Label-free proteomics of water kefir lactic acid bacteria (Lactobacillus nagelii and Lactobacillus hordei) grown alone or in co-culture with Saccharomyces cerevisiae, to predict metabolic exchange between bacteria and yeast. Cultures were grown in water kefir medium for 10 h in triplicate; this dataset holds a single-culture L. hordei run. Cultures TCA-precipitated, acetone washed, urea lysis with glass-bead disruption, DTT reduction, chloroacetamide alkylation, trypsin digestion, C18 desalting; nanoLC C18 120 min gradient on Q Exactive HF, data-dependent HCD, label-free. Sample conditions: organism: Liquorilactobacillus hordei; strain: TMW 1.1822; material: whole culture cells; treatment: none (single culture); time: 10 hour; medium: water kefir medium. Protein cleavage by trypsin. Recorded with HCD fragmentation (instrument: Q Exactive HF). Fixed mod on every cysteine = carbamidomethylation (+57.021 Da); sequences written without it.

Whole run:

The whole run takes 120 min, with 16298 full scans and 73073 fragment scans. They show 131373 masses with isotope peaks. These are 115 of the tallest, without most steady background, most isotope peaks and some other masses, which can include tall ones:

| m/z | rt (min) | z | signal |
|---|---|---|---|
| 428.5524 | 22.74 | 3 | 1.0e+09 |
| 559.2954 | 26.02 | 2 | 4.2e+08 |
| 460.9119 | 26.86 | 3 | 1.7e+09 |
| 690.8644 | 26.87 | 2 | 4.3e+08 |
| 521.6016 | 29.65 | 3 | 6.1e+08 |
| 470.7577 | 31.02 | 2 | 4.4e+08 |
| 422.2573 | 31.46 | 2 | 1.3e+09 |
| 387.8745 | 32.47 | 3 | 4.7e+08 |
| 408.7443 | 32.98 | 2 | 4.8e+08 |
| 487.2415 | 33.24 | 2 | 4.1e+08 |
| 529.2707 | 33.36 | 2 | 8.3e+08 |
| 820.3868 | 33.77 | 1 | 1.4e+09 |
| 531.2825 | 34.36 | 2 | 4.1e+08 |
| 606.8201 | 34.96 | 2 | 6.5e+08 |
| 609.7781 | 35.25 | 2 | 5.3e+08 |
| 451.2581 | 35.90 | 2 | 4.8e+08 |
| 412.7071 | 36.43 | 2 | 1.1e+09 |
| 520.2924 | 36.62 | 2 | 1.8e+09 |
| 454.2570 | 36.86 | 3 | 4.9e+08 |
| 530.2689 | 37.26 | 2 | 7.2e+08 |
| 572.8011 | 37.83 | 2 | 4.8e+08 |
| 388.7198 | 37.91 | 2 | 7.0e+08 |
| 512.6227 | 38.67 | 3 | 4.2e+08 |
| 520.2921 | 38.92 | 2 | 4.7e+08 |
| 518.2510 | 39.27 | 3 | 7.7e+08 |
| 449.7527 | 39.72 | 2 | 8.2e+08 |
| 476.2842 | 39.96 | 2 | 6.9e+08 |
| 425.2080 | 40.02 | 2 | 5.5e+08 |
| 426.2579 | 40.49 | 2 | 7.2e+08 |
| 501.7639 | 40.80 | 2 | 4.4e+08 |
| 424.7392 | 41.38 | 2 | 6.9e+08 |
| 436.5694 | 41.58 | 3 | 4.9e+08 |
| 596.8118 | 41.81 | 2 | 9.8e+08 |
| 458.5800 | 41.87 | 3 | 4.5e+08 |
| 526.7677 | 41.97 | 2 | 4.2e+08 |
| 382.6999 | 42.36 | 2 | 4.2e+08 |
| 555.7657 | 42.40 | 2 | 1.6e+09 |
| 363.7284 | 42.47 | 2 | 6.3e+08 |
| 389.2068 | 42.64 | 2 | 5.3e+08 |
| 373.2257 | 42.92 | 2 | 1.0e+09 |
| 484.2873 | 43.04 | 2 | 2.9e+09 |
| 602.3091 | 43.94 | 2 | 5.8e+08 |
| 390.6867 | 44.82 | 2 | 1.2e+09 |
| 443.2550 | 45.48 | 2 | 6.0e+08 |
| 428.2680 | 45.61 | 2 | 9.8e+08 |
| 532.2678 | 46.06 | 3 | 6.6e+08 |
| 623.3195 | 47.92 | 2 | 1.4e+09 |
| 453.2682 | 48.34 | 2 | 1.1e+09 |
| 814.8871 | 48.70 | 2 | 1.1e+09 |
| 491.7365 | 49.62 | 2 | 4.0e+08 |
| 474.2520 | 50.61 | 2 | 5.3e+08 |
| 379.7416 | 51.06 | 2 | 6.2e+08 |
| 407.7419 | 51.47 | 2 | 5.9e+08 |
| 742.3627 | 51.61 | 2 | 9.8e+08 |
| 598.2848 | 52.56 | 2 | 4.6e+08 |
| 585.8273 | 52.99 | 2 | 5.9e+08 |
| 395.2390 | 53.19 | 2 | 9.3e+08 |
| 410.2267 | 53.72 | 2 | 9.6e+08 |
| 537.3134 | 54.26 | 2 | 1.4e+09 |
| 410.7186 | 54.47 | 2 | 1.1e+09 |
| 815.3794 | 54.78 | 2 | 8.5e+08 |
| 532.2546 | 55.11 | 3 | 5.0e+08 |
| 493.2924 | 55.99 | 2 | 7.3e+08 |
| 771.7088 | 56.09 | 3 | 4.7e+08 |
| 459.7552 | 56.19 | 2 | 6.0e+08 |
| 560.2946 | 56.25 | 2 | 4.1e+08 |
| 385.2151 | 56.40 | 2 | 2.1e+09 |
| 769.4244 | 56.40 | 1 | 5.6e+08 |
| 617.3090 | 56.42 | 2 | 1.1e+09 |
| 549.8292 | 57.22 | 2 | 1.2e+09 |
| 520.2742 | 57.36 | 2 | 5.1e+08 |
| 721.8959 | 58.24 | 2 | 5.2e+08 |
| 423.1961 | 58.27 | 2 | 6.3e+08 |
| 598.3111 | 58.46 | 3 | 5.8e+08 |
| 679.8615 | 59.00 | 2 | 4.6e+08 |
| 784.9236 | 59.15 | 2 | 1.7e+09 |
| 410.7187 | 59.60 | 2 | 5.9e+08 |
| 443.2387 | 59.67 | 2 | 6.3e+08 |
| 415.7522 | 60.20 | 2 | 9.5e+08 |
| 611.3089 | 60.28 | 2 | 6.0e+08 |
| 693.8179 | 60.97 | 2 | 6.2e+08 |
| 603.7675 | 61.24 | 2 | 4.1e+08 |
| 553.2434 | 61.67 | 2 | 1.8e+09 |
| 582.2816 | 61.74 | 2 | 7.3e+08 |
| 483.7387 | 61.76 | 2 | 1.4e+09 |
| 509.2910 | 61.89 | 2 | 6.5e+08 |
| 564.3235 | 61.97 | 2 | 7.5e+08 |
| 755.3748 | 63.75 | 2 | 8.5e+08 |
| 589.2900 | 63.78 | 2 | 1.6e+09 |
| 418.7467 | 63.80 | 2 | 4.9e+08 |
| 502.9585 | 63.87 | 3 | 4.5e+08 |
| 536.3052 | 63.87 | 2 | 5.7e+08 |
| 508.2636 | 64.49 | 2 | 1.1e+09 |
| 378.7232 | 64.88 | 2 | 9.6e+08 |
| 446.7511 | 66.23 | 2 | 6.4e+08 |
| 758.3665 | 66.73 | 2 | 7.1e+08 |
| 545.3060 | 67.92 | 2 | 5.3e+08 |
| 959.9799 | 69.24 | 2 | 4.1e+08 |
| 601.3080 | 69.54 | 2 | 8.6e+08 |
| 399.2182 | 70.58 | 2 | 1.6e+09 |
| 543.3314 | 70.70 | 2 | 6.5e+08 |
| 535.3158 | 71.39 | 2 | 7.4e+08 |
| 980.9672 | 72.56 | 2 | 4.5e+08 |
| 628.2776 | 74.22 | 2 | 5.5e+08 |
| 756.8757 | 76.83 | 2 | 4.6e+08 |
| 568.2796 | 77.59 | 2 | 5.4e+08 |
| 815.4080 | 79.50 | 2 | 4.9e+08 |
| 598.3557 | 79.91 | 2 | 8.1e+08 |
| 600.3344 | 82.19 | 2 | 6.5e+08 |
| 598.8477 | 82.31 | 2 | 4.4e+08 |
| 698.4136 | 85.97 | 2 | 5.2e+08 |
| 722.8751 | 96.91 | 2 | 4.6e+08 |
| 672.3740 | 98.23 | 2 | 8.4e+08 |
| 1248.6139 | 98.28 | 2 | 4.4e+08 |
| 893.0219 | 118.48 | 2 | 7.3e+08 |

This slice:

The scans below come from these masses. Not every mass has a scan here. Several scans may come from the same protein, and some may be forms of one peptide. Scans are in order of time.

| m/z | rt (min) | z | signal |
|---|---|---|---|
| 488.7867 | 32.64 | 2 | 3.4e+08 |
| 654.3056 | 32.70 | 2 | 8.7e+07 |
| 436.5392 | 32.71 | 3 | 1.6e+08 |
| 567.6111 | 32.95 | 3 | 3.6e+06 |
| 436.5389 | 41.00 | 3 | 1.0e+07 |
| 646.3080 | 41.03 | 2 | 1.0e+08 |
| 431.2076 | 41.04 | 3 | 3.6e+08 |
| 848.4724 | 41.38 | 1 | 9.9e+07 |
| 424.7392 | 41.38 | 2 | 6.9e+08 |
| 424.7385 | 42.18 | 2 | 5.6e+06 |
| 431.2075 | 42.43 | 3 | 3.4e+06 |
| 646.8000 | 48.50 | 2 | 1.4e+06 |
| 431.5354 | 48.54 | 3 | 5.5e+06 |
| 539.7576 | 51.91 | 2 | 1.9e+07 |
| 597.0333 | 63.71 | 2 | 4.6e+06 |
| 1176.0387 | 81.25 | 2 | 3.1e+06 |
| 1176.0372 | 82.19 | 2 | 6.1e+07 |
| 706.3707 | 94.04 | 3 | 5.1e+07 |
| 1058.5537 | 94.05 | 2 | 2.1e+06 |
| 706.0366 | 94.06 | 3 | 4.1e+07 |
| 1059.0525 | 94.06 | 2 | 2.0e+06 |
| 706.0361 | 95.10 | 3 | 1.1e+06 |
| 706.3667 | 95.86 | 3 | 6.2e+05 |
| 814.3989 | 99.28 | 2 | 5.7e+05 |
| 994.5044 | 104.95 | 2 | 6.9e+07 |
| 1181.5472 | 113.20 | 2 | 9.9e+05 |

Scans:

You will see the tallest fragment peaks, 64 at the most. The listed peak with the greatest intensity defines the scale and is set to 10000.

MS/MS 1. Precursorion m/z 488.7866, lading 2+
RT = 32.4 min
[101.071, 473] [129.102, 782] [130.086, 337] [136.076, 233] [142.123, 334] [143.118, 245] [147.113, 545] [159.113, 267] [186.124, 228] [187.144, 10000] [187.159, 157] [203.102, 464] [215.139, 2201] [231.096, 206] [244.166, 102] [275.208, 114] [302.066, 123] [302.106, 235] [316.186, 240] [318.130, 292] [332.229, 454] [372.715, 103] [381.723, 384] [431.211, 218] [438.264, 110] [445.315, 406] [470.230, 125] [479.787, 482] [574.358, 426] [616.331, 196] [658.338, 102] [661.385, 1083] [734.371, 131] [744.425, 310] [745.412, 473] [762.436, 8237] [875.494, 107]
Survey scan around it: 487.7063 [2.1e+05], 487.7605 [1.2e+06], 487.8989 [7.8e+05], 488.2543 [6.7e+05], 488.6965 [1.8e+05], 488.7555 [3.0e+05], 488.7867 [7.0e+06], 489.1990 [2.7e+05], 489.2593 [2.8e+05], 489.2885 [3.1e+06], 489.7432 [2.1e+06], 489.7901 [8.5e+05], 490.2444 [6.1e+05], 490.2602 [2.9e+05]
Marked peaks:
* 187.14 = a2
* 762.44 = y7
* 215.14 = b2
* 661.39 = y6
* 129.10 = y1-H2O
* 147.11 = y1
* 479.79 = precursor-H2O^2
* 745.41 = y7-NH3
* 332.23 = y3
* 574.36 = y5
* 445.32 = y4
* 381.72 = y7^2
* 130.09 = y1-NH3
* 744.43 = y7-H2O
* 318.13 = internal TSE
* 316.19 = b3
* 186.12 = internal GK
* 431.21 = internal ITSE
* 275.21 = y2
* 438.26 = y8^2
* 372.72 = y7-H2O^2
Interpretation: TITSELGKK, 0.99
From: Enolase (eno, A0A3S6QN75, Liquorilactobacillus hordei)

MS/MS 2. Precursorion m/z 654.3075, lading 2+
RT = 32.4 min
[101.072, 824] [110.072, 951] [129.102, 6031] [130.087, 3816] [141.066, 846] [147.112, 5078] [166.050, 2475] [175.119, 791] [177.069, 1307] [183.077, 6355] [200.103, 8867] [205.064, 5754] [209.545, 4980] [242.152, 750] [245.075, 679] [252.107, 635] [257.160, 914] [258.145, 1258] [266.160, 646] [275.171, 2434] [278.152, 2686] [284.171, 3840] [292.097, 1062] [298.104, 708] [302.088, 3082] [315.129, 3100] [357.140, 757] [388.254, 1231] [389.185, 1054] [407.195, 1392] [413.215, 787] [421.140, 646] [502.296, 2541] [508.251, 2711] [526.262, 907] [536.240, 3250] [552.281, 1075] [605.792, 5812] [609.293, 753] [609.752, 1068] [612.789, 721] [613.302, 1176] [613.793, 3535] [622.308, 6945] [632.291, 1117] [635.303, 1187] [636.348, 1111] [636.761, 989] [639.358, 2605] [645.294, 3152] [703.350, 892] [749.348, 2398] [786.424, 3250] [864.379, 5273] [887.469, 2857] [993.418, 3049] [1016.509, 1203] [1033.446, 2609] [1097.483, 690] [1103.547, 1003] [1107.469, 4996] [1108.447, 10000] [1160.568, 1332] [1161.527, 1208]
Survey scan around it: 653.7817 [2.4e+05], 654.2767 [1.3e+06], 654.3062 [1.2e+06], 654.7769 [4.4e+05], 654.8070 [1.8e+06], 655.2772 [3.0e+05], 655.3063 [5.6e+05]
Marked peaks:
* 622.31 = precursor-CH4SO^2
* 129.10 = y1-H2O
* 205.06 = b2
* 147.11 = y1
* 130.09 = y1-NH3
* 786.42 = y6
* 645.29 = precursor-H2O^2
* 887.47 = y7
* 1033.45 = b9
* 639.36 = y5
* 502.30 = y4
* 275.17 = y2
* 1160.57 = y10
* 177.07 = a2
* 258.15 = y2-NH3
* 388.25 = y3
* 1016.51 = y8
* 552.28 = y9^2
* 292.10 = b3
* 1103.55 = y9
* 110.07 = imm H
* 257.16 = y2-H2O
* 141.07 = b2-CH4SO
* 101.07 = imm Q
* 357.14 = b4-CH4SO
* 421.14 = b4
Interpretation: M[Oxidation]GSETFHNLQK, 0.99
From: Enolase (eno, A0A3S6QN75, Liquorilactobacillus hordei)
Probable second peptide in the scan: AQDENNVEEMK (2+), giving b2 200.10, y2 278.15, b3 315.13, y3 407.20, y4 536.24, y5 635.30, y6 749.35

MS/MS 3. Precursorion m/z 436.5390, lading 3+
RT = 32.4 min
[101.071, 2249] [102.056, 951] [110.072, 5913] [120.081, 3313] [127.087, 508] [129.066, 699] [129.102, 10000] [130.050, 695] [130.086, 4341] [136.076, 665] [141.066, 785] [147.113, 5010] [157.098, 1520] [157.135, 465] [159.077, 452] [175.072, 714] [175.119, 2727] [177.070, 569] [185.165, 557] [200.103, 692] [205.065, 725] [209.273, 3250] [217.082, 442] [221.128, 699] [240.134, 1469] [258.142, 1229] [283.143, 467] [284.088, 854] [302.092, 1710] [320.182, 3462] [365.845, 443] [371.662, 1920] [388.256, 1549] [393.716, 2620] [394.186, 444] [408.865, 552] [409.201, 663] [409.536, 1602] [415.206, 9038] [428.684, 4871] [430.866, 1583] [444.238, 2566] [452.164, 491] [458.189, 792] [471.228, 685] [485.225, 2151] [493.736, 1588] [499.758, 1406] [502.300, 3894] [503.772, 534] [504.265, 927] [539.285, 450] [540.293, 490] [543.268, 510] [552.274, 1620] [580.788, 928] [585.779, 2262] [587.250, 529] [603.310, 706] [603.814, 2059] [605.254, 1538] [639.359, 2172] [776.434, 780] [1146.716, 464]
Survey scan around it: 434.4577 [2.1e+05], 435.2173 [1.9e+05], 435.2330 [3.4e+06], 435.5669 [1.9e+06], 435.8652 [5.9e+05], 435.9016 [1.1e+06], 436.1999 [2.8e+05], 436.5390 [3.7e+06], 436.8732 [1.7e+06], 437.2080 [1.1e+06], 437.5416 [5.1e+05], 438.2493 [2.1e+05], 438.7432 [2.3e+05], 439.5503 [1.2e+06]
Same neutral mass as scan 2, in a different charge state and at about the same time. The peaks in common include scan 2's b2, y1, y3, y4, y5 and y9^2.
Marked peaks:
* 129.10 = y1-H2O
* 415.21 = precursor-CH4SO^3
* 110.07 = imm H
* 147.11 = y1
* 130.09 = y1-NH3
* 502.30 = y4
* 320.18 = y5^2
* 120.08 = imm F
* 393.72 = y6^2
* 444.24 = y7^2
* 101.07 = imm Q
* 639.36 = y5
* 552.27 = y9^2
* 430.87 = precursor-NH3^3
* 388.26 = y3
* 605.25 = b6-CH4SO
* 499.76 = y8-H2O^2
* 258.14 = y2-NH3
* 102.06 = imm E
* 580.79 = y10^2
* 458.19 = b5-CH4SO
* 141.07 = b2-CH4SO
* 205.07 = b2
* 177.07 = a2
* 543.27 = y9-H2O^2
* 452.16 = b8-NH3^2
Interpretation: M[Oxidation]GSETFHNLQK, 0.99
From: Enolase (eno, A0A3S6QN75, Liquorilactobacillus hordei)

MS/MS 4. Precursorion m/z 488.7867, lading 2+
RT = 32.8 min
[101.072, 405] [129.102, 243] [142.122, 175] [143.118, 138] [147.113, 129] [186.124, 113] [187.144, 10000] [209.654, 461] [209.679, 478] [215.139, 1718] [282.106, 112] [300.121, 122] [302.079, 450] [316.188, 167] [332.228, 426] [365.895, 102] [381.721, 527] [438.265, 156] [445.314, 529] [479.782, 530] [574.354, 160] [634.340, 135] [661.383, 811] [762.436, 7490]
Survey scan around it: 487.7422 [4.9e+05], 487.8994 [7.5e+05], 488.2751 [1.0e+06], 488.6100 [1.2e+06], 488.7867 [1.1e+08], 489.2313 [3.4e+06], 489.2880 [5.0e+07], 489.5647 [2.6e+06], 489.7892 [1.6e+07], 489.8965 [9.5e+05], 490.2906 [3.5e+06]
The same precursor as scan 1 and at about the same time. Shared peaks include scan 1's y1, y3, y4, y5, y6, y7, y7^2 and y8^2.
Marked peaks:
* 187.14 = a2
* 762.44 = y7
* 215.14 = b2
* 661.38 = y6
* 479.78 = precursor-H2O^2
* 445.31 = y4
* 381.72 = y7^2
* 332.23 = y3
* 129.10 = y1-H2O
* 316.19 = b3
* 574.35 = y5
* 438.27 = y8^2
* 147.11 = y1
* 186.12 = internal GK
Interpretation: TITSELGKK, 0.99
From: Enolase (eno, A0A3S6QN75, Liquorilactobacillus hordei)

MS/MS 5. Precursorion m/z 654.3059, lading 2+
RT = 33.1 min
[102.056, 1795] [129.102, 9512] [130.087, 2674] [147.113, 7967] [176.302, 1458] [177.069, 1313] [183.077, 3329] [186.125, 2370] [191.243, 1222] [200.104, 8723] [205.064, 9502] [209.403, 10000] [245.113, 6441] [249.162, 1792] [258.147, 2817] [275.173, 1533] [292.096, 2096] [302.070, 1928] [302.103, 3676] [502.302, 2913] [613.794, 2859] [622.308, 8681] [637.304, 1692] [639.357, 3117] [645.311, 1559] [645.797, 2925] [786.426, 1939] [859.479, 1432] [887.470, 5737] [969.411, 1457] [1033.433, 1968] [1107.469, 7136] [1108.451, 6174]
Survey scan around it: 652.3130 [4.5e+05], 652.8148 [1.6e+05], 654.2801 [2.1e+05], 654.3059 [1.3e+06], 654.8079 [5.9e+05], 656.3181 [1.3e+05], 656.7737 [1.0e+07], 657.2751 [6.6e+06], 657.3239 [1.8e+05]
The same neutral mass as scan 3, at another charge. Shared peaks include scan 3's b2, y1, y4 and y5.
Marked peaks:
* 129.10 = y1-H2O
* 205.06 = b2
* 622.31 = precursor-CH4SO^2
* 147.11 = y1
* 887.47 = y7
* 639.36 = y5
* 645.80 = precursor-NH3^2
* 502.30 = y4
* 258.15 = y2-NH3
* 130.09 = y1-NH3
* 292.10 = b3
* 1033.43 = b9
* 786.43 = y6
* 102.06 = imm E
* 275.17 = y2
* 177.07 = a2
Interpretation: M[Oxidation]GSETFHNLQK, 0.99
From: Enolase (eno, A0A3S6QN75, Liquorilactobacillus hordei)

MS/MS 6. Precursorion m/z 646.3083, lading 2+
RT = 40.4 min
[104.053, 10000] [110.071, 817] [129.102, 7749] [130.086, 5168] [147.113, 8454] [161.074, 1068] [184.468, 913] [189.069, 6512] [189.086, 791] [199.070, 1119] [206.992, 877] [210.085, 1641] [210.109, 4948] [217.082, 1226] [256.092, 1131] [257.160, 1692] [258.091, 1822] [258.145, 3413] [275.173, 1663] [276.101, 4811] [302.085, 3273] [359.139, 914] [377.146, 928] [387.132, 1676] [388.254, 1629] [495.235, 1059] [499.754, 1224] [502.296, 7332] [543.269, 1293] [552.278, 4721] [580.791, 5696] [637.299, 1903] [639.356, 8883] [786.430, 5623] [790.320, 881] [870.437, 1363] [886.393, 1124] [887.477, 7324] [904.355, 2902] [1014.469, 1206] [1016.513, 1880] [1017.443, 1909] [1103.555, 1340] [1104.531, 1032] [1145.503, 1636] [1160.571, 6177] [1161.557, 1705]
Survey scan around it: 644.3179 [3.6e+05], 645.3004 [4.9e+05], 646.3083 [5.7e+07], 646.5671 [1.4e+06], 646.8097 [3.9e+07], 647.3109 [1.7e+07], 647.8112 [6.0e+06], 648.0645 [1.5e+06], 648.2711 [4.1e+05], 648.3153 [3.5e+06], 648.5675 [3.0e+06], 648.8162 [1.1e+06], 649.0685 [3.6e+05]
Compared with scan 3, this peptide measures about 15.99 Da lighter. Shared peaks include scan 3's y1, y3, y4, y5, y9^2 and y10^2. Moved by the same mass: that scan's b2 to 189.07.
Marked peaks:
* 104.05 = imm M
* 639.36 = y5
* 147.11 = y1
* 129.10 = y1-H2O
* 502.30 = y4
* 887.48 = y7
* 189.07 = b2
* 1160.57 = y10
* 580.79 = y10^2
* 786.43 = y6
* 130.09 = y1-NH3
* 276.10 = b3
* 552.28 = y9^2
* 258.15 = y2-NH3
* 904.36 = b8
* 1017.44 = b9
* 637.30 = precursor-H2O^2
* 1016.51 = y8
* 258.09 = b3-H2O
* 257.16 = y2-H2O
* 387.13 = b4-H2O
* 275.17 = y2
* 1145.50 = b10
* 388.25 = y3
* 870.44 = y7-NH3
* 1103.56 = y9
* 543.27 = y9-H2O^2
* 217.08 = internal SE
* 499.75 = y8-H2O^2
* 199.07 = internal SE-H2O
* 161.07 = a2
* 790.32 = b7
* 110.07 = imm H
* 189.09 = internal SE-CO
Interpretation: MGSETFHNLQK, 0.99
From: Enolase (eno, A0A3S6QN75, Liquorilactobacillus hordei)

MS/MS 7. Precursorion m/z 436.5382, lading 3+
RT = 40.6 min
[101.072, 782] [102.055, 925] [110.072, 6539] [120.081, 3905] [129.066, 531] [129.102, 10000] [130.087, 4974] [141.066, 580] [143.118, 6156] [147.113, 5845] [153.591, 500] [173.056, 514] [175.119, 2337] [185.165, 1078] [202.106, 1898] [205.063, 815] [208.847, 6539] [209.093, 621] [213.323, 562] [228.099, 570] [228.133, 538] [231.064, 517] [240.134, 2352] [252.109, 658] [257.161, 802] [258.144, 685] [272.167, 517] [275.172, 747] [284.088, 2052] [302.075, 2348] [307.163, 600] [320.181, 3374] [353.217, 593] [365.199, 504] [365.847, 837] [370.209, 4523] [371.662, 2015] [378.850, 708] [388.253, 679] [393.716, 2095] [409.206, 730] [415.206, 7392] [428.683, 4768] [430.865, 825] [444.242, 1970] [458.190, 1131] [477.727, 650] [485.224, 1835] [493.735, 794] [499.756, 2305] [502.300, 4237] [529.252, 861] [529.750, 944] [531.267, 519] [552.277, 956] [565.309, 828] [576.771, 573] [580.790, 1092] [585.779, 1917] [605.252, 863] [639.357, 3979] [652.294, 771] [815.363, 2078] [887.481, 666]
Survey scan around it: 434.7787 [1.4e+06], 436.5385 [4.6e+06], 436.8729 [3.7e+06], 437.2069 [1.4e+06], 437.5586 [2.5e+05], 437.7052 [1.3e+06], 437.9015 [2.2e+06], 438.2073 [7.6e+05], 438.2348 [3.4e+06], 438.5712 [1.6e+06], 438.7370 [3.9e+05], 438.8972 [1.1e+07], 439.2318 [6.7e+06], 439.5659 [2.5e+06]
The same precursor as scan 3, but 8 min later. The peaks in common include scan 3's y3, y4, y5, y5^2, y6^2, y7^2, y9^2 and y10^2.
Marked peaks:
* 129.10 = y1-H2O
* 415.21 = precursor-CH4SO^3
* 110.07 = imm H
* 147.11 = y1
* 130.09 = y1-NH3
* 502.30 = y4
* 639.36 = y5
* 120.08 = imm F
* 320.18 = y5^2
* 499.76 = y8-H2O^2
* 393.72 = y6^2
* 444.24 = y7^2
* 458.19 = b5-CH4SO
* 580.79 = y10^2
* 552.28 = y9^2
* 102.06 = imm E
* 605.25 = b6-CH4SO
* 430.87 = precursor-NH3^3
* 205.06 = b2
* 257.16 = y2-H2O
* 101.07 = imm Q
* 275.17 = y2
* 258.14 = y2-NH3
* 388.25 = y3
* 887.48 = y7
* 141.07 = b2-CH4SO
* 228.10 = b3-CH4SO
Interpretation: M[Oxidation]GSETFHNLQK, 0.99
From: Enolase (eno, A0A3S6QN75, Liquorilactobacillus hordei)

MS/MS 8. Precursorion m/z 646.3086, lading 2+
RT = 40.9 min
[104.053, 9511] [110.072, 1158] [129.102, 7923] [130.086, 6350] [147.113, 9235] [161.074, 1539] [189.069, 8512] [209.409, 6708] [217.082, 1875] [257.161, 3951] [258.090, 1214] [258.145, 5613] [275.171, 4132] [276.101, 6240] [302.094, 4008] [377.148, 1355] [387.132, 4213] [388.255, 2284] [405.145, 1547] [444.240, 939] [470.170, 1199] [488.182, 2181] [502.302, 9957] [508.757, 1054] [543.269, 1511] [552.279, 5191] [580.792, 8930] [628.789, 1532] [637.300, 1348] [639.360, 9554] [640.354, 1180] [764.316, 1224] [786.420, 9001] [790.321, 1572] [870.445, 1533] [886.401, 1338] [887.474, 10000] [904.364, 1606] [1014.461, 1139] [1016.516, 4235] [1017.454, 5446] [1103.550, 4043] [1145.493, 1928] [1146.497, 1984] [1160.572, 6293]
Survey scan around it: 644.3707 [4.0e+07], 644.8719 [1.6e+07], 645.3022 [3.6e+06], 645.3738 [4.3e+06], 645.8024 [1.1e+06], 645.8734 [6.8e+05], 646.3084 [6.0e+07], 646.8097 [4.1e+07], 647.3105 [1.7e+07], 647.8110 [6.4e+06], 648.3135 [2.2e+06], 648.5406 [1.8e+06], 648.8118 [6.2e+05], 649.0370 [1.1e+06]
The same precursor as scan 6 and at about the same time. The peaks in common include scan 6's y5, y6, y7, y8, y9, y9^2, y10 and y10^2.
Marked peaks:
* 887.47 = y7
* 502.30 = y4
* 639.36 = y5
* 104.05 = imm M
* 147.11 = y1
* 786.42 = y6
* 580.79 = y10^2
* 189.07 = b2
* 129.10 = y1-H2O
* 130.09 = y1-NH3
* 1160.57 = y10
* 276.10 = b3
* 258.15 = y2-NH3
* 1017.45 = b9
* 552.28 = y9^2
* 1016.52 = y8
* 387.13 = b4-H2O
* 275.17 = y2
* 1103.55 = y9
* 257.16 = y2-H2O
* 388.26 = y3
* 488.18 = b5-H2O
* 1146.50 = b10 iso1
* 1145.49 = b10
* 217.08 = internal SE
* 904.36 = b8
* 790.32 = b7
* 405.15 = b4
* 161.07 = a2
* 870.45 = y7-NH3
* 543.27 = y9-H2O^2
* 377.15 = a4
* 637.30 = precursor-H2O^2
* 258.09 = b3-H2O
* 110.07 = imm H
* 508.76 = y8^2
* 444.24 = y7^2
Interpretation: MGSETFHNLQK, 0.99
From: Enolase (eno, A0A3S6QN75, Liquorilactobacillus hordei)

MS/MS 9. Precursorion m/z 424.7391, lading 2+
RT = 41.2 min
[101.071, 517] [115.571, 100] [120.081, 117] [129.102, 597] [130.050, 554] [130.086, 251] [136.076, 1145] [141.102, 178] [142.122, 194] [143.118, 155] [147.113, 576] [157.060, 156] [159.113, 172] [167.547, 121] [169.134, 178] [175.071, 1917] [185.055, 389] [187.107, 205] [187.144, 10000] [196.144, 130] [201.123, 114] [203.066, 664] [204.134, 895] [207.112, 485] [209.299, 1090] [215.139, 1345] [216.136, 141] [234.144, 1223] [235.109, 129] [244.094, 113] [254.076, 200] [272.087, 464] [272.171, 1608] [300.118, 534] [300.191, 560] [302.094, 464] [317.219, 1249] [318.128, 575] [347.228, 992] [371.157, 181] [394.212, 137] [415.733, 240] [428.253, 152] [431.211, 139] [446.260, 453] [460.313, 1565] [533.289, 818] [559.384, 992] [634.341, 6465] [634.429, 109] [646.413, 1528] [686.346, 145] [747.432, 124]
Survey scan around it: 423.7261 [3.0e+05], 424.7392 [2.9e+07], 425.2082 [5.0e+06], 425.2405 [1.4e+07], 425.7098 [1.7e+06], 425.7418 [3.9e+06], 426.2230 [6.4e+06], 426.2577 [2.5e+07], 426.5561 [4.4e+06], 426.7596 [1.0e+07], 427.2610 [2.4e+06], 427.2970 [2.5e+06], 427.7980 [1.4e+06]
Against scan 1, the neutral mass is about 128.10 Da lighter. Shared peaks include scan 1's b2 and y1. Moved by the same mass: that scan's y3 to 204.13 (y2 here), y4 to 317.22 (y3 here), y5 to 446.26 (y4 here), y6 to 533.29 (y5 here), y7 to 634.34 (y6 here).
Marked peaks:
* 187.14 = a2
* 634.34 = y6
* 215.14 = b2
* 317.22 = y3
* 204.13 = y2
* 533.29 = y5
* 129.10 = y1-H2O
* 147.11 = y1
* 318.13 = internal TSE
* 300.19 = y3-NH3
* 300.12 = internal TSE-H2O
* 446.26 = y4
* 130.09 = y1-NH3
* 415.73 = precursor-H2O^2
* 187.11 = y2-NH3
* 428.25 = y4-H2O
* 431.21 = internal ITSE
Interpretation: TITSELGK, 0.99
From: Enolase (eno, A0A3S6QN75, Liquorilactobacillus hordei)

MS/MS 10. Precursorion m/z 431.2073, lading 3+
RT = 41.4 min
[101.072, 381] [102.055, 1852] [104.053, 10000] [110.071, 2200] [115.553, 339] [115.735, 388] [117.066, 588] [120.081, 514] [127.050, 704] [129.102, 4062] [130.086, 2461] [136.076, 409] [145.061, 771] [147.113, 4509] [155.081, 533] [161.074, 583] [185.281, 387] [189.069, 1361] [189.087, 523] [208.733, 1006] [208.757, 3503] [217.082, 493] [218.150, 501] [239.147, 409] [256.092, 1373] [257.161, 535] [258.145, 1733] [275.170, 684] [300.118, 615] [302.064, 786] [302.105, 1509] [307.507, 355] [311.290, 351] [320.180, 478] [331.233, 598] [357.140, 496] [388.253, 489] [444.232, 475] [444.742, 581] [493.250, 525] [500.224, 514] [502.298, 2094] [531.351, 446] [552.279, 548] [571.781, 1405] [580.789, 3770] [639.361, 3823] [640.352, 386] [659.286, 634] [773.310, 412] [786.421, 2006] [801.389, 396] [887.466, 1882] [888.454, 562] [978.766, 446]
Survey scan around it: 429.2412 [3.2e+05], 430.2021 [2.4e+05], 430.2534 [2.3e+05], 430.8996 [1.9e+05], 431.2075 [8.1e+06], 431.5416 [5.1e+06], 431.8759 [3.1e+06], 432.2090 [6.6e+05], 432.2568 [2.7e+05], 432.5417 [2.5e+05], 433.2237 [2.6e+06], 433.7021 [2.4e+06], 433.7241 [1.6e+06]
Same neutral mass as scan 6, in a different charge state. Recurring here: scan 6's y2, y3, y4, y5, y6, y7, y9^2 and y10^2.
Marked peaks:
* 104.05 = imm M
* 147.11 = y1
* 129.10 = y1-H2O
* 639.36 = y5
* 580.79 = y10^2
* 130.09 = y1-NH3
* 110.07 = imm H
* 502.30 = y4
* 786.42 = y6
* 887.47 = y7
* 102.06 = imm E
* 258.15 = y2-NH3
* 571.78 = y10-H2O^2
* 189.07 = b2
* 145.06 = internal GS
* 127.05 = internal GS-H2O
* 275.17 = y2
* 117.07 = internal GS-CO
* 161.07 = a2
* 552.28 = y9^2
* 257.16 = y2-H2O
* 493.25 = internal HNLQ
* 189.09 = internal SE-CO
* 120.08 = imm F
* 500.22 = b9-H2O^2
* 217.08 = internal SE
* 388.25 = y3
* 320.18 = y5^2
* 444.23 = y7^2
* 101.07 = imm Q
Interpretation: MGSETFHNLQK, 0.99
From: Enolase (eno, A0A3S6QN75, Liquorilactobacillus hordei)

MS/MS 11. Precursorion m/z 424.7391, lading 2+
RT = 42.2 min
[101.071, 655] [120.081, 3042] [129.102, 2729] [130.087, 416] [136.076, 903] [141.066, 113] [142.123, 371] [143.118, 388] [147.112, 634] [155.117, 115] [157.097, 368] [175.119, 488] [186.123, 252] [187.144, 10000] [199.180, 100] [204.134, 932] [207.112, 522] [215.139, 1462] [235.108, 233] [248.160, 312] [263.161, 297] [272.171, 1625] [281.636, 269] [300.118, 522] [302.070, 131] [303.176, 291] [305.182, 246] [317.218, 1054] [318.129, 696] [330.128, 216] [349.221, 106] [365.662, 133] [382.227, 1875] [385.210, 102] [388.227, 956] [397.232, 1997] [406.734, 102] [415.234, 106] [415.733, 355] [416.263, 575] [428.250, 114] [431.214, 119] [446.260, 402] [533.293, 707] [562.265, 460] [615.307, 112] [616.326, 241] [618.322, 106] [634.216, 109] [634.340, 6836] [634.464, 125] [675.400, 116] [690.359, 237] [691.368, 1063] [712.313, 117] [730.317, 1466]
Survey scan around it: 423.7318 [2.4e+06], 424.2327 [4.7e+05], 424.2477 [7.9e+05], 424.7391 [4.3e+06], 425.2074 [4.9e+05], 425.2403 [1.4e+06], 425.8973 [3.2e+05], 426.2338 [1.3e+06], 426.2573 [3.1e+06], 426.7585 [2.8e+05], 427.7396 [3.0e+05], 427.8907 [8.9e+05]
The same precursor as scan 9. Recurring here: scan 9's b2, y1, y2, y3, y4, y5 and y6.
Marked peaks:
* 187.14 = a2
* 634.34 = y6
* 129.10 = y1-H2O
* 215.14 = b2
* 317.22 = y3
* 204.13 = y2
* 533.29 = y5
* 318.13 = internal TSE
* 147.11 = y1
* 300.12 = internal TSE-H2O
* 130.09 = y1-NH3
* 446.26 = y4
* 415.73 = precursor-H2O^2
* 186.12 = y2-H2O
* 616.33 = y6-H2O
* 431.21 = internal ITSE
* 428.25 = y4-H2O
* 385.21 = b4-H2O
Interpretation: TITSELGK, 0.99
From: Enolase (eno, A0A3S6QN75, Liquorilactobacillus hordei)

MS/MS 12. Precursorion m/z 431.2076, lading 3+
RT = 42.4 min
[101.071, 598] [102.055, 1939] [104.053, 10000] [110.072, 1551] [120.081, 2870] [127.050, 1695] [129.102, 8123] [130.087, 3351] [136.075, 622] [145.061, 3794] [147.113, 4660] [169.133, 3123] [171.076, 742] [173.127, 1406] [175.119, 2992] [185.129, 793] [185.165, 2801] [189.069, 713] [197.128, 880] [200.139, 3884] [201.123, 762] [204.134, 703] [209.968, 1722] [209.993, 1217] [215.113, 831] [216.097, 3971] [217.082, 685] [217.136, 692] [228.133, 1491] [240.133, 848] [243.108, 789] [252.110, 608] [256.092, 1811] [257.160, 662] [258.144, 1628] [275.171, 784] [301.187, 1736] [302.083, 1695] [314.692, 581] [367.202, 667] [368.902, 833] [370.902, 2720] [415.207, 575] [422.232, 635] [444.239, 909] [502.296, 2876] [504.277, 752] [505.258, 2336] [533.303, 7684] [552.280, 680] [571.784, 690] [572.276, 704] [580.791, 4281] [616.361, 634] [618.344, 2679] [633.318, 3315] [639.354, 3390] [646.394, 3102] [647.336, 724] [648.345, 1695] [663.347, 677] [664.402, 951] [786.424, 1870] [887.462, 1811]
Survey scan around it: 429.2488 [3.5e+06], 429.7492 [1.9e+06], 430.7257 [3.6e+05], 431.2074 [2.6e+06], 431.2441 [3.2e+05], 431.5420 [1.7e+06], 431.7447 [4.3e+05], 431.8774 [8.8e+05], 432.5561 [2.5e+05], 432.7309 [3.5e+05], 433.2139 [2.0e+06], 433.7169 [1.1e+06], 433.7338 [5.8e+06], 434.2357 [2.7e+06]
Same precursor as scan 10. The peaks in common include scan 10's y2, y4, y5, y6, y7, y7^2, y9^2 and y10^2.
Marked peaks:
* 104.05 = imm M
* 129.10 = y1-H2O
* 147.11 = y1
* 580.79 = y10^2
* 639.35 = y5
* 130.09 = y1-NH3
* 502.30 = y4
* 120.08 = imm F
* 102.06 = imm E
* 786.42 = y6
* 887.46 = y7
* 258.14 = y2-NH3
* 110.07 = imm H
* 444.24 = y7^2
* 275.17 = y2
* 189.07 = b2
* 572.28 = y10-NH3^2
* 571.78 = y10-H2O^2
* 552.28 = y9^2
* 257.16 = y2-H2O
* 101.07 = imm Q
Interpretation: MGSETFHNLQK, 0.99
From: Enolase (eno, A0A3S6QN75, Liquorilactobacillus hordei)

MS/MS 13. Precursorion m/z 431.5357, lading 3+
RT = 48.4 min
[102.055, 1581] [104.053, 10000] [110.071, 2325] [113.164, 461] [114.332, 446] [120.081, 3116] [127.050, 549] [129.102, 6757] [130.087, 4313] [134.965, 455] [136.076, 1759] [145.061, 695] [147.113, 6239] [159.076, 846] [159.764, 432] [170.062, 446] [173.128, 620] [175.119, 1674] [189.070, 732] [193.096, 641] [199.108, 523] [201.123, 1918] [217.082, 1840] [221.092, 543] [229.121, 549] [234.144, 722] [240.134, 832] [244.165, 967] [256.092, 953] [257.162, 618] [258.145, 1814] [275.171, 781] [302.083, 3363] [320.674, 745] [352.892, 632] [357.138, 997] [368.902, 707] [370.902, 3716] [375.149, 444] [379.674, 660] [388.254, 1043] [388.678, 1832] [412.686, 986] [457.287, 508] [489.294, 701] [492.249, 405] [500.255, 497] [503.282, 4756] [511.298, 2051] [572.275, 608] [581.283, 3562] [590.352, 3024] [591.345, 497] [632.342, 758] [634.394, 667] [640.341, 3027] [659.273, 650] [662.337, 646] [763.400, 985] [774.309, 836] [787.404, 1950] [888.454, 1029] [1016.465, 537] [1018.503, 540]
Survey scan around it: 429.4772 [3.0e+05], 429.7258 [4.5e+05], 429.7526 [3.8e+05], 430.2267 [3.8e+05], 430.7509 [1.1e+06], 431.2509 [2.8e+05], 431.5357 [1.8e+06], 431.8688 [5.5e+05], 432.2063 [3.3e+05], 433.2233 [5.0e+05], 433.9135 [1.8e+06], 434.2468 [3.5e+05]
Compared with scan 8, the neutral mass is about 0.98 Da heavier. Shared peaks include that scan's b2, y1, y2 and y3. Moved by the same mass, divided by the ion's charge: scan 8's y4 to 503.28, y5 to 640.34, y6 to 787.40, y7 to 888.45, y10^2 to 581.28.
Marked peaks:
* 104.05 = imm M
* 129.10 = y1-H2O
* 147.11 = y1
* 503.28 = y4
* 130.09 = y1-NH3
* 581.28 = y10^2
* 120.08 = imm F
* 640.34 = y5
* 110.07 = imm H
* 787.40 = y6
* 217.08 = internal SE
* 258.15 = y2-NH3
* 102.06 = imm E
* 388.25 = y3
* 888.45 = y7
* 275.17 = y2
* 320.67 = y5^2
* 189.07 = b2
* 145.06 = internal GS
* 257.16 = y2-H2O
* 572.28 = y10-H2O^2
* 127.05 = internal GS-H2O
* 375.15 = internal GSET
Interpretation: MGSETFHN[Deamidated]LQK, 0.99
From: Enolase (eno, A0A3S6QN75, Liquorilactobacillus hordei)

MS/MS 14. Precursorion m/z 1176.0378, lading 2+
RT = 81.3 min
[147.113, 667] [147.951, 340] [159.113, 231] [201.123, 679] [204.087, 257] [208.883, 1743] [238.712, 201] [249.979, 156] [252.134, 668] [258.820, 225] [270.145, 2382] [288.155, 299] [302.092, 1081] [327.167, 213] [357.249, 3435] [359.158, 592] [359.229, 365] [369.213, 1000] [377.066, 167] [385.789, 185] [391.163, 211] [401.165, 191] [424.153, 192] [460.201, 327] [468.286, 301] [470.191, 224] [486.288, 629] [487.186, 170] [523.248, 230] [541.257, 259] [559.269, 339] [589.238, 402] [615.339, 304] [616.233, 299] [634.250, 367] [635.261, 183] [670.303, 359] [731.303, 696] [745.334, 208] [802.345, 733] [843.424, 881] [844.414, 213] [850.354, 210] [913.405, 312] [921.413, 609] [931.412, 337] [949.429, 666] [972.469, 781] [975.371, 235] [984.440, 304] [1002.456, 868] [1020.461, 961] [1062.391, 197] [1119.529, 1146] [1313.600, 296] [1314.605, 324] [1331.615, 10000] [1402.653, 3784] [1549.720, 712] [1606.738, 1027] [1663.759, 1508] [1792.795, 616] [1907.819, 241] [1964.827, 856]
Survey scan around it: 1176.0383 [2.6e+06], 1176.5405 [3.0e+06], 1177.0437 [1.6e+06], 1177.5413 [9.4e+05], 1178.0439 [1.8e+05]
Marked peaks:
* 1331.62 = y11
* 1402.65 = y12
* 357.25 = y3
* 270.15 = b3-H2O
* 1663.76 = y15
* 1119.53 = y9
* 1606.74 = y14
* 369.21 = b4-H2O
* 1020.46 = b11
* 843.42 = y7
* 1002.46 = b11-H2O
* 1964.83 = y18
* 972.47 = y8
* 802.35 = b9
* 1549.72 = y13
* 201.12 = b2
* 147.11 = y1
* 949.43 = b10
* 486.29 = y4
* 1792.80 = y16
* 359.16 = internal SVGD
* 670.30 = b7-H2O
* 559.27 = b6
* 931.41 = b10-H2O
* 1314.61 = y11-NH3
* 615.34 = y5
* 468.29 = y4-H2O
* 288.16 = b3
* 1313.60 = y11-H2O
* 541.26 = b6-H2O
* 1907.82 = y17
* 470.19 = internal NEEP
* 391.16 = internal FEN
* 745.33 = b8
* 401.17 = internal VGDE
Interpretation: VTSVGDEGGFAPDFENNEEPLK, 0.99
From: Enolase (eno, A0A3S6QN75, Liquorilactobacillus hordei)

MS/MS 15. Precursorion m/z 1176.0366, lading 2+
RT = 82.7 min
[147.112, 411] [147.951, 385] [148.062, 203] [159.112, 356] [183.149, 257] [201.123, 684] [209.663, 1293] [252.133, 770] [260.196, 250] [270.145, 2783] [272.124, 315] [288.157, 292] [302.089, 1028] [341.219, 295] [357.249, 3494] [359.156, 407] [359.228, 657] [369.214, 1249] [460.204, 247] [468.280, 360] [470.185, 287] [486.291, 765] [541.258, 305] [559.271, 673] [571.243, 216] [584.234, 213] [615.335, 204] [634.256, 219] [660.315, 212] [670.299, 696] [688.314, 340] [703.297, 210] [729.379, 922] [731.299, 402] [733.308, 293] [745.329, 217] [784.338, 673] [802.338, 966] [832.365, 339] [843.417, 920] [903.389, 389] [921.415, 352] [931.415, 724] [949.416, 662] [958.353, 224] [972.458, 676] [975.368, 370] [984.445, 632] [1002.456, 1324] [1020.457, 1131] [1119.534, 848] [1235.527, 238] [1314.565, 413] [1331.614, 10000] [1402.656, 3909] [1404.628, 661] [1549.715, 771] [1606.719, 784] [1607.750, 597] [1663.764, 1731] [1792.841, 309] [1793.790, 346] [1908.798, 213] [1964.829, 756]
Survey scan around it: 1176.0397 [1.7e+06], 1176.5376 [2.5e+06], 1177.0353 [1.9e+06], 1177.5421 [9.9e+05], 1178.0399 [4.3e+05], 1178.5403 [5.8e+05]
The same precursor as scan 14. Shared peaks include that scan's y8, y9, y11, y12, y13, y14, y15 and y18.
Marked peaks:
* 1331.61 = y11
* 1402.66 = y12
* 357.25 = y3
* 270.15 = b3-H2O
* 1663.76 = y15
* 1002.46 = b11-H2O
* 369.21 = b4-H2O
* 1020.46 = b11
* 729.38 = y6
* 843.42 = y7
* 1119.53 = y9
* 1606.72 = y14
* 1549.72 = y13
* 486.29 = y4
* 1964.83 = y18
* 931.42 = b10-H2O
* 670.30 = b7-H2O
* 201.12 = b2
* 972.46 = y8
* 784.34 = b9-H2O
* 559.27 = b6
* 949.42 = b10
* 1314.57 = y11-NH3
* 147.11 = y1
* 359.16 = internal SVGD
* 468.28 = y4-H2O
* 688.31 = b7
* 272.12 = internal VGD
* 541.26 = b6-H2O
* 288.16 = b3
* 470.19 = internal NEEP
* 260.20 = y2
* 745.33 = b8
* 660.32 = a7
* 615.34 = y5
Interpretation: VTSVGDEGGFAPDFENNEEPLK, 0.99
From: Enolase (eno, A0A3S6QN75, Liquorilactobacillus hordei)

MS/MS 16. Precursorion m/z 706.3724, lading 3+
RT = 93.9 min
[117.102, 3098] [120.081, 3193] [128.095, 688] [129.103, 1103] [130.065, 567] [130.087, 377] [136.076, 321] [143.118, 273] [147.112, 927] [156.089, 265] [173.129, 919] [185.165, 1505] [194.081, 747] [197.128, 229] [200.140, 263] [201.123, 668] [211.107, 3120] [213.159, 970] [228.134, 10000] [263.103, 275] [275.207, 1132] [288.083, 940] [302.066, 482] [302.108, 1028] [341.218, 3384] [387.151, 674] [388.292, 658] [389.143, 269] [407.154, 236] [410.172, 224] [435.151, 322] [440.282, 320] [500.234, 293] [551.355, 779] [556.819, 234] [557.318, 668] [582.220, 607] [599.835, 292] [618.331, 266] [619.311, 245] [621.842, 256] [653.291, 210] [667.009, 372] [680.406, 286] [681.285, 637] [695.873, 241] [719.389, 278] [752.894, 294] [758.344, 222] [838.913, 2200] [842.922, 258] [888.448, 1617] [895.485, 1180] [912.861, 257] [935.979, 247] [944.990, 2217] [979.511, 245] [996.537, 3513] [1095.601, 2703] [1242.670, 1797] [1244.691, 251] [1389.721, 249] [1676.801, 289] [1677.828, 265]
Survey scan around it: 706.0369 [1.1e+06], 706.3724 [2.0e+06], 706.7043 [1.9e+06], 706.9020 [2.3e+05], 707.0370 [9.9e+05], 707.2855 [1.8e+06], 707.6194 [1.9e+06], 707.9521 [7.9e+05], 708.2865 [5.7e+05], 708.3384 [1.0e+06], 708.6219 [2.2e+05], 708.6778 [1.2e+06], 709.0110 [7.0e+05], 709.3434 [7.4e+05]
Marked peaks:
* 228.13 = b2
* 996.54 = y8
* 341.22 = b3
* 120.08 = imm F
* 211.11 = b2-NH3
* 1095.60 = y9
* 944.99 = y16^2
* 838.91 = y14^2
* 1242.67 = y10
* 888.45 = y15^2
* 185.17 = internal LV-CO
* 895.49 = y7
* 275.21 = y2
* 129.10 = y1-H2O
* 213.16 = internal LV
* 288.08 = internal GDD
* 147.11 = y1
* 173.13 = internal VT-CO
* 551.36 = y4
* 387.15 = internal VGDD
* 201.12 = internal VT
* 388.29 = y3
* 130.09 = y1-NH3
* 435.15 = internal GDDF
* 136.08 = imm Y
* 440.28 = b4
* 752.89 = y12^2
* 1676.80 = y14
* 680.41 = y5
* 263.10 = internal DF
* 200.14 = a2
* 621.84 = y10^2
* 935.98 = y16-H2O^2
* 979.51 = y8-NH3
* 410.17 = internal DFF
Interpretation: VQLVGDDFFVTNTEYLKK with an M+1 precursor, 0.99
From: Enolase (eno, A0A3S6QN75, Liquorilactobacillus hordei)

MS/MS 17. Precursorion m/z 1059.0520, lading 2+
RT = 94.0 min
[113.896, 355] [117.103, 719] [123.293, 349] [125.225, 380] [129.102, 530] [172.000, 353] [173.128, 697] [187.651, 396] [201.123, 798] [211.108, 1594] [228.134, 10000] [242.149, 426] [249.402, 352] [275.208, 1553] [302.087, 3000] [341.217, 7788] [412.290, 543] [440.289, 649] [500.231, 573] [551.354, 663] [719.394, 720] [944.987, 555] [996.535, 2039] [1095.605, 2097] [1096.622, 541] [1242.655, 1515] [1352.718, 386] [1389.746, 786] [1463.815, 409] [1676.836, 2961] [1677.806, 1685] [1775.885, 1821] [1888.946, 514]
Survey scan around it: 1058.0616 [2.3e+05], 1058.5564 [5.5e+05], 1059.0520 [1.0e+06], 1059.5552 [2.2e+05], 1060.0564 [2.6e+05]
Marked peaks:
* 228.13 = b2
* 341.22 = b3
* 1676.84 = y14
* 1095.61 = y9
* 996.54 = y8
* 1775.89 = y15
* 211.11 = b2-NH3
* 275.21 = y2
* 1242.66 = y10
* 201.12 = internal VT
* 1389.75 = y11
* 173.13 = internal VT-CO
* 551.35 = y4
* 440.29 = b4
* 944.99 = y16^2
* 412.29 = a4
* 129.10 = y1-H2O
* 1888.95 = y16
* 242.15 = internal QL
Interpretation: VQLVGDDFFVTNTEYLKK with an M+1 precursor, 0.99
From: Enolase (eno, A0A3S6QN75, Liquorilactobacillus hordei)

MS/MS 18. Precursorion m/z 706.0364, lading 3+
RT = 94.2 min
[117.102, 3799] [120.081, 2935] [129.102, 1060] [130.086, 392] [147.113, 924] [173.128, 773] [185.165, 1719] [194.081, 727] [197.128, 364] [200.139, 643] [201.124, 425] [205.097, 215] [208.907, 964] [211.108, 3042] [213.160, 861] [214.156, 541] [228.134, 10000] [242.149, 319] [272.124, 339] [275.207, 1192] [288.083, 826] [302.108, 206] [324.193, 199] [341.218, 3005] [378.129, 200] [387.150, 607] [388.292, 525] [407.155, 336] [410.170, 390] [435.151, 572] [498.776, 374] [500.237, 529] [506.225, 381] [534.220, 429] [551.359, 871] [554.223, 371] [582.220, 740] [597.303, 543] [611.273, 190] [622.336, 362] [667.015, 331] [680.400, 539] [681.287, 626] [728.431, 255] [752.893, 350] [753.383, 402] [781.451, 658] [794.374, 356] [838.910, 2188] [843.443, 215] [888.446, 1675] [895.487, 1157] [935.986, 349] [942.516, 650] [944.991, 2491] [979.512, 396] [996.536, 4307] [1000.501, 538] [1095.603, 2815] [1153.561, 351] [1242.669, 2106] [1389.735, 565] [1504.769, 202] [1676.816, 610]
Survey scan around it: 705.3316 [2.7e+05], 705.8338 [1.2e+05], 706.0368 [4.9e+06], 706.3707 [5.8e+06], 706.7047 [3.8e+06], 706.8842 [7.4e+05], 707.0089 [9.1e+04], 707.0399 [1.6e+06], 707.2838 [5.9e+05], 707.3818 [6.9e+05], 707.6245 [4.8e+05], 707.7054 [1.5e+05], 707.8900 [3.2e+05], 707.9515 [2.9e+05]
Marked peaks:
* 228.13 = b2
* 996.54 = y8
* 211.11 = b2-NH3
* 341.22 = b3
* 120.08 = imm F
* 1095.60 = y9
* 944.99 = y16^2
* 838.91 = y14^2
* 1242.67 = y10
* 185.17 = internal LV-CO
* 888.45 = y15^2
* 275.21 = y2
* 895.49 = y7
* 129.10 = y1-H2O
* 147.11 = y1
* 551.36 = y4
* 213.16 = internal LV
* 288.08 = internal GDD
* 173.13 = internal VT-CO
* 781.45 = y6
* 200.14 = a2
* 1676.82 = y14
* 387.15 = internal VGDD
* 435.15 = internal GDDF
* 1389.74 = y11
* 214.16 = internal QL-CO
* 680.40 = y5
* 1000.50 = y17-NH3^2
* 388.29 = y3
* 201.12 = internal VT
* 979.51 = y8-NH3
* 130.09 = y1-NH3
* 410.17 = internal DFF
* 498.78 = y8^2
* 752.89 = y12^2
* 935.99 = y16-H2O^2
* 272.12 = internal VGD
* 242.15 = internal QL
* 1504.77 = y12
* 378.13 = internal DDF
* 324.19 = b3-NH3
Interpretation: VQLVGDDFFVTNTEYLKK, 0.99
From: Enolase (eno, A0A3S6QN75, Liquorilactobacillus hordei)

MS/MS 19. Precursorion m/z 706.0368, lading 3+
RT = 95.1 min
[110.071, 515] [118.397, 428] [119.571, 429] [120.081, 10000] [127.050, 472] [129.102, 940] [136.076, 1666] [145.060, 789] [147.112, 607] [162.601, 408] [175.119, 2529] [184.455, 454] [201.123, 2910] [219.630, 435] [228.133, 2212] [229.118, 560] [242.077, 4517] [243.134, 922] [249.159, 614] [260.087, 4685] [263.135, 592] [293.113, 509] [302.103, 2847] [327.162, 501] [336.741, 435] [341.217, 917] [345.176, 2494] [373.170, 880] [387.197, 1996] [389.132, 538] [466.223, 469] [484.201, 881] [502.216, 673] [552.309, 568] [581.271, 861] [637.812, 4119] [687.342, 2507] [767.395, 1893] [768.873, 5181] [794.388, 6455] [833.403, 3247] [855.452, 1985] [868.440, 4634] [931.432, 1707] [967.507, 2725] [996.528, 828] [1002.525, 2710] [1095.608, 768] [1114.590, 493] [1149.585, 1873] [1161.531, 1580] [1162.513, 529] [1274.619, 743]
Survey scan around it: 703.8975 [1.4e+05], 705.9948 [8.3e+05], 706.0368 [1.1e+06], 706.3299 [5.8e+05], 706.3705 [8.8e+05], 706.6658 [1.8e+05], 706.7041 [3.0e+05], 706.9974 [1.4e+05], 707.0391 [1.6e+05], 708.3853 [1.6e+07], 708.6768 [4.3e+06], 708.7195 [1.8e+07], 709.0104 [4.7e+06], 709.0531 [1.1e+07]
Marked peaks:
* 120.08 = imm F
* 868.44 = y7
* 967.51 = y8
* 1002.53 = b9
* 855.45 = b8
* 767.40 = y6
* 1149.59 = b10
* 136.08 = imm Y
* 129.10 = y1-H2O
* 341.22 = internal VQL
* 147.11 = y1
* 552.31 = y4
* 1114.59 = y9
Interpretation: KVQLVGDDFFVTNTEYLK, 0.90
From: Enolase (eno, A0A3S6QN75, Liquorilactobacillus hordei)

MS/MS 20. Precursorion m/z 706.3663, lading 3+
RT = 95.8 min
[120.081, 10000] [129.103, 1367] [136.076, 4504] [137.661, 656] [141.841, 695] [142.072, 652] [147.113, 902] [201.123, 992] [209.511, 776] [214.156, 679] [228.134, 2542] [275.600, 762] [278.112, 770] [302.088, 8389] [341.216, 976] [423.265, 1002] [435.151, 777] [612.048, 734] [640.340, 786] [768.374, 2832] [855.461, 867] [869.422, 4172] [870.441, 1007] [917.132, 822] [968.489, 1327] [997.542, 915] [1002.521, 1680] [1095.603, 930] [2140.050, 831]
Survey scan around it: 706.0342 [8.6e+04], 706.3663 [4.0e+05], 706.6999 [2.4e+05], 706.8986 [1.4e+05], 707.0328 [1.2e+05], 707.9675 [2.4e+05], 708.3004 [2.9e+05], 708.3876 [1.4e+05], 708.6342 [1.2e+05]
Against scan 19, this peptide measures about 0.99 Da heavier. Recurring here: that scan's b8, b9 and y1. Shifted by that mass: scan 19's y6 to 768.37, y7 to 869.42, y8 to 968.49.
Marked peaks:
* 120.08 = imm F
* 136.08 = imm Y
* 869.42 = y7
* 768.37 = y6
* 228.13 = internal VQ
* 1002.52 = b9
* 129.10 = y1-H2O
* 968.49 = y8
* 201.12 = internal VT
* 341.22 = internal VQL
* 147.11 = y1
* 855.46 = b8
* 435.15 = internal GDDF
Interpretation: KVQLVGDDFFVTN[Deamidated]TEYLK, 0.85
From: Enolase (eno, A0A3S6QN75, Liquorilactobacillus hordei)

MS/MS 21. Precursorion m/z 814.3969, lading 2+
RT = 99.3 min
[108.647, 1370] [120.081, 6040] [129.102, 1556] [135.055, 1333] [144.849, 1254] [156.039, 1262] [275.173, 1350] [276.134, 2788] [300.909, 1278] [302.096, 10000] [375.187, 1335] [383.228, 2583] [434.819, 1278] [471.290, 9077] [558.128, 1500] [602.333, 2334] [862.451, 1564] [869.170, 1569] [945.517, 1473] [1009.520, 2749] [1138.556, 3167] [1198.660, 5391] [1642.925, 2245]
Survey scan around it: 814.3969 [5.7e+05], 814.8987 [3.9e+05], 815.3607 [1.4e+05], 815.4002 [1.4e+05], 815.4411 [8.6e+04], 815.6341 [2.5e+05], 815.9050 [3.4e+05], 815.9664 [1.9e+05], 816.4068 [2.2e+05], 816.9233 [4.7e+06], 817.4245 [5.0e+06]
Marked peaks:
* 471.29 = y5
* 120.08 = imm F
* 1138.56 = y10
* 276.13 = internal FQ
* 1009.52 = y9
* 602.33 = y6
* 862.45 = y8
* 129.10 = y1-H2O
* 945.52 = y9-CH4SO
* 275.17 = y3
Interpretation: VDFQEFM[Oxidation]IMPVGAK, 0.85
From: Enolase (eno, A0A3S6QN75, Liquorilactobacillus hordei)

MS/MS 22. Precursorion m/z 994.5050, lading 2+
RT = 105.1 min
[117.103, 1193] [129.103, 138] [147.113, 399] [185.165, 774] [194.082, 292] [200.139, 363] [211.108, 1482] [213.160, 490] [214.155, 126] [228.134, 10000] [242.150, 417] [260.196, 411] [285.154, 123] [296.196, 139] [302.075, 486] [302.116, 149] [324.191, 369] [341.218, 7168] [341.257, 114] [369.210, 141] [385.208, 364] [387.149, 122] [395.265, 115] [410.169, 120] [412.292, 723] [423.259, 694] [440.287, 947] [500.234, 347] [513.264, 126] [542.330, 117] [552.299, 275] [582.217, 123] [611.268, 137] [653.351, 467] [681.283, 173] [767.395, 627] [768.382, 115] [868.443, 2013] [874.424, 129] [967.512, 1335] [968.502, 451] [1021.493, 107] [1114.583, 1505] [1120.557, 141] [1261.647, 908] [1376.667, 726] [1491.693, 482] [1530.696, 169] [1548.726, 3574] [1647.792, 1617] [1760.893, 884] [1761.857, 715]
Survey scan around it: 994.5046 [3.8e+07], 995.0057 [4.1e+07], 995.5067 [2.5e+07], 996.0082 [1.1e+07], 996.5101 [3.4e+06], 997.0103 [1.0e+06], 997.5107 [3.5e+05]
Against scan 18, the neutral mass is about 128.09 Da lighter. Recurring here: scan 18's b2, b3 and y1. Moved by the same mass: that scan's y3 to 260.20 (y2 here), y4 to 423.26 (y3 here), y5 to 552.30 (y4 here), y6 to 653.35 (y5 here), y7 to 767.40 (y6 here).
Marked peaks:
* 228.13 = b2
* 341.22 = b3
* 1548.73 = y13
* 868.44 = y7
* 1647.79 = y14
* 1114.58 = y9
* 211.11 = b2-NH3
* 967.51 = y8
* 440.29 = b4
* 1261.65 = y10
* 1760.89 = y15
* 185.17 = internal LV-CO
* 1376.67 = y11
* 412.29 = a4
* 423.26 = y3
* 767.40 = y6
* 213.16 = internal LV
* 1491.69 = y12
* 653.35 = y5
* 242.15 = internal QL
* 260.20 = y2
* 147.11 = y1
* 324.19 = b3-NH3
* 385.21 = internal LVGD
* 200.14 = a2
* 552.30 = y4
* 1530.70 = y13-H2O
* 1120.56 = b10
* 129.10 = y1-H2O
* 874.42 = b8
* 214.16 = internal QL-CO
* 387.15 = internal VGDD
* 410.17 = internal DFF
* 1021.49 = b9
Interpretation: VQLVGDDFFVTNTEYLK, 0.99
From: Enolase (eno, A0A3S6QN75, Liquorilactobacillus hordei)

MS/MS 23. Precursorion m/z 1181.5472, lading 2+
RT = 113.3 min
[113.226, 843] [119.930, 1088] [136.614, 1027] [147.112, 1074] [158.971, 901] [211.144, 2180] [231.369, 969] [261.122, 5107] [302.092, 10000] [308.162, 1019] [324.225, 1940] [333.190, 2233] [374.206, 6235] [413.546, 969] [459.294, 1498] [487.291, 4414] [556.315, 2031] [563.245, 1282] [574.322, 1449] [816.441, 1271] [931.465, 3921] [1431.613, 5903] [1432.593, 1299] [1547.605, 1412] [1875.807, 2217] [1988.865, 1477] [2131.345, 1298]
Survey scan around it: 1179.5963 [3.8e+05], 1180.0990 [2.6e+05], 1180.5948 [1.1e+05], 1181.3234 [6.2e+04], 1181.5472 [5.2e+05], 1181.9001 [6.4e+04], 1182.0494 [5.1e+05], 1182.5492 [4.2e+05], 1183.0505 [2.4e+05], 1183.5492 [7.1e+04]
Marked peaks:
* 374.21 = b3
* 1431.61 = y11
* 261.12 = b2
* 487.29 = b4
* 931.47 = b8
* 333.19 = y2
* 1875.81 = y15
* 211.14 = internal PI
* 556.32 = b5-H2O
* 324.23 = internal PII
* 459.29 = a4
* 1988.87 = y16
* 574.32 = b5
* 563.25 = y4
* 816.44 = b7
* 147.11 = y1
Interpretation: YPIISIEDPIDENNWDDWK, 0.99
From: Enolase (eno, A0A3S6QN75, Liquorilactobacillus hordei)

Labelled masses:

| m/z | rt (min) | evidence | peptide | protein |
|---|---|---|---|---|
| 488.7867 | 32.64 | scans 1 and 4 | TITSELGKK | eno |
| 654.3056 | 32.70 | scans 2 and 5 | M[Oxidation]GSETFHNLQK | eno |
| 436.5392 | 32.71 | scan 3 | M[Oxidation]GSETFHNLQK | eno |
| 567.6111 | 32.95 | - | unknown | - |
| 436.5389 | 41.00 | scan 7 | M[Oxidation]GSETFHNLQK | eno |
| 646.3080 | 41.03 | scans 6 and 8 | MGSETFHNLQK | eno |
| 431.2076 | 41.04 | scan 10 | MGSETFHNLQK | eno |
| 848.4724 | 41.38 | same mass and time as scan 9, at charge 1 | TITSELGK | eno |
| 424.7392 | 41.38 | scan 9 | TITSELGK | eno |
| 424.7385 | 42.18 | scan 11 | TITSELGK | eno |
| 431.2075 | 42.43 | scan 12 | MGSETFHNLQK | eno |
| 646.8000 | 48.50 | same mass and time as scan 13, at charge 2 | MGSETFHN[Deamidated]LQK | eno |
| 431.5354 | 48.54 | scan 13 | MGSETFHN[Deamidated]LQK | eno |
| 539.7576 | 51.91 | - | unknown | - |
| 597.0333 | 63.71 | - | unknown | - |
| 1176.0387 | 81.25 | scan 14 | VTSVGDEGGFAPDFENNEEPLK | eno |
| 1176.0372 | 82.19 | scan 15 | VTSVGDEGGFAPDFENNEEPLK | eno |
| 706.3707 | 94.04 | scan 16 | VQLVGDDFFVTNTEYLKK with an M+1 precursor | eno |
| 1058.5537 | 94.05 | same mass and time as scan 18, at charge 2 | VQLVGDDFFVTNTEYLKK | eno |
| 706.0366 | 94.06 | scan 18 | VQLVGDDFFVTNTEYLKK | eno |
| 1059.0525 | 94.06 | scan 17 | VQLVGDDFFVTNTEYLKK with an M+1 precursor | eno |
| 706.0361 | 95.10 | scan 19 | KVQLVGDDFFVTNTEYLK | eno |
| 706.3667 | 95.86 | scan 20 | KVQLVGDDFFVTN[Deamidated]TEYLK | eno |
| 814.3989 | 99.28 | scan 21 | VDFQEFM[Oxidation]IMPVGAK | eno |
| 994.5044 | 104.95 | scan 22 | VQLVGDDFFVTNTEYLK | eno |
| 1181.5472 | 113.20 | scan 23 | YPIISIEDPIDENNWDDWK | eno |

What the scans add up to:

- Scans 1, 2, 3, 4, 5, 6, 7, 8, 9, 10, 11, 12, 13, 14, 15, 16, 17, 18, 19, 20, 21, 22 and 23: 9 peptides of Enolase (eno, A0A3S6QN75, Liquorilactobacillus hordei). These scans cover residues 160-173, 181-191, 199-220 and 282-327 of its 441 residues.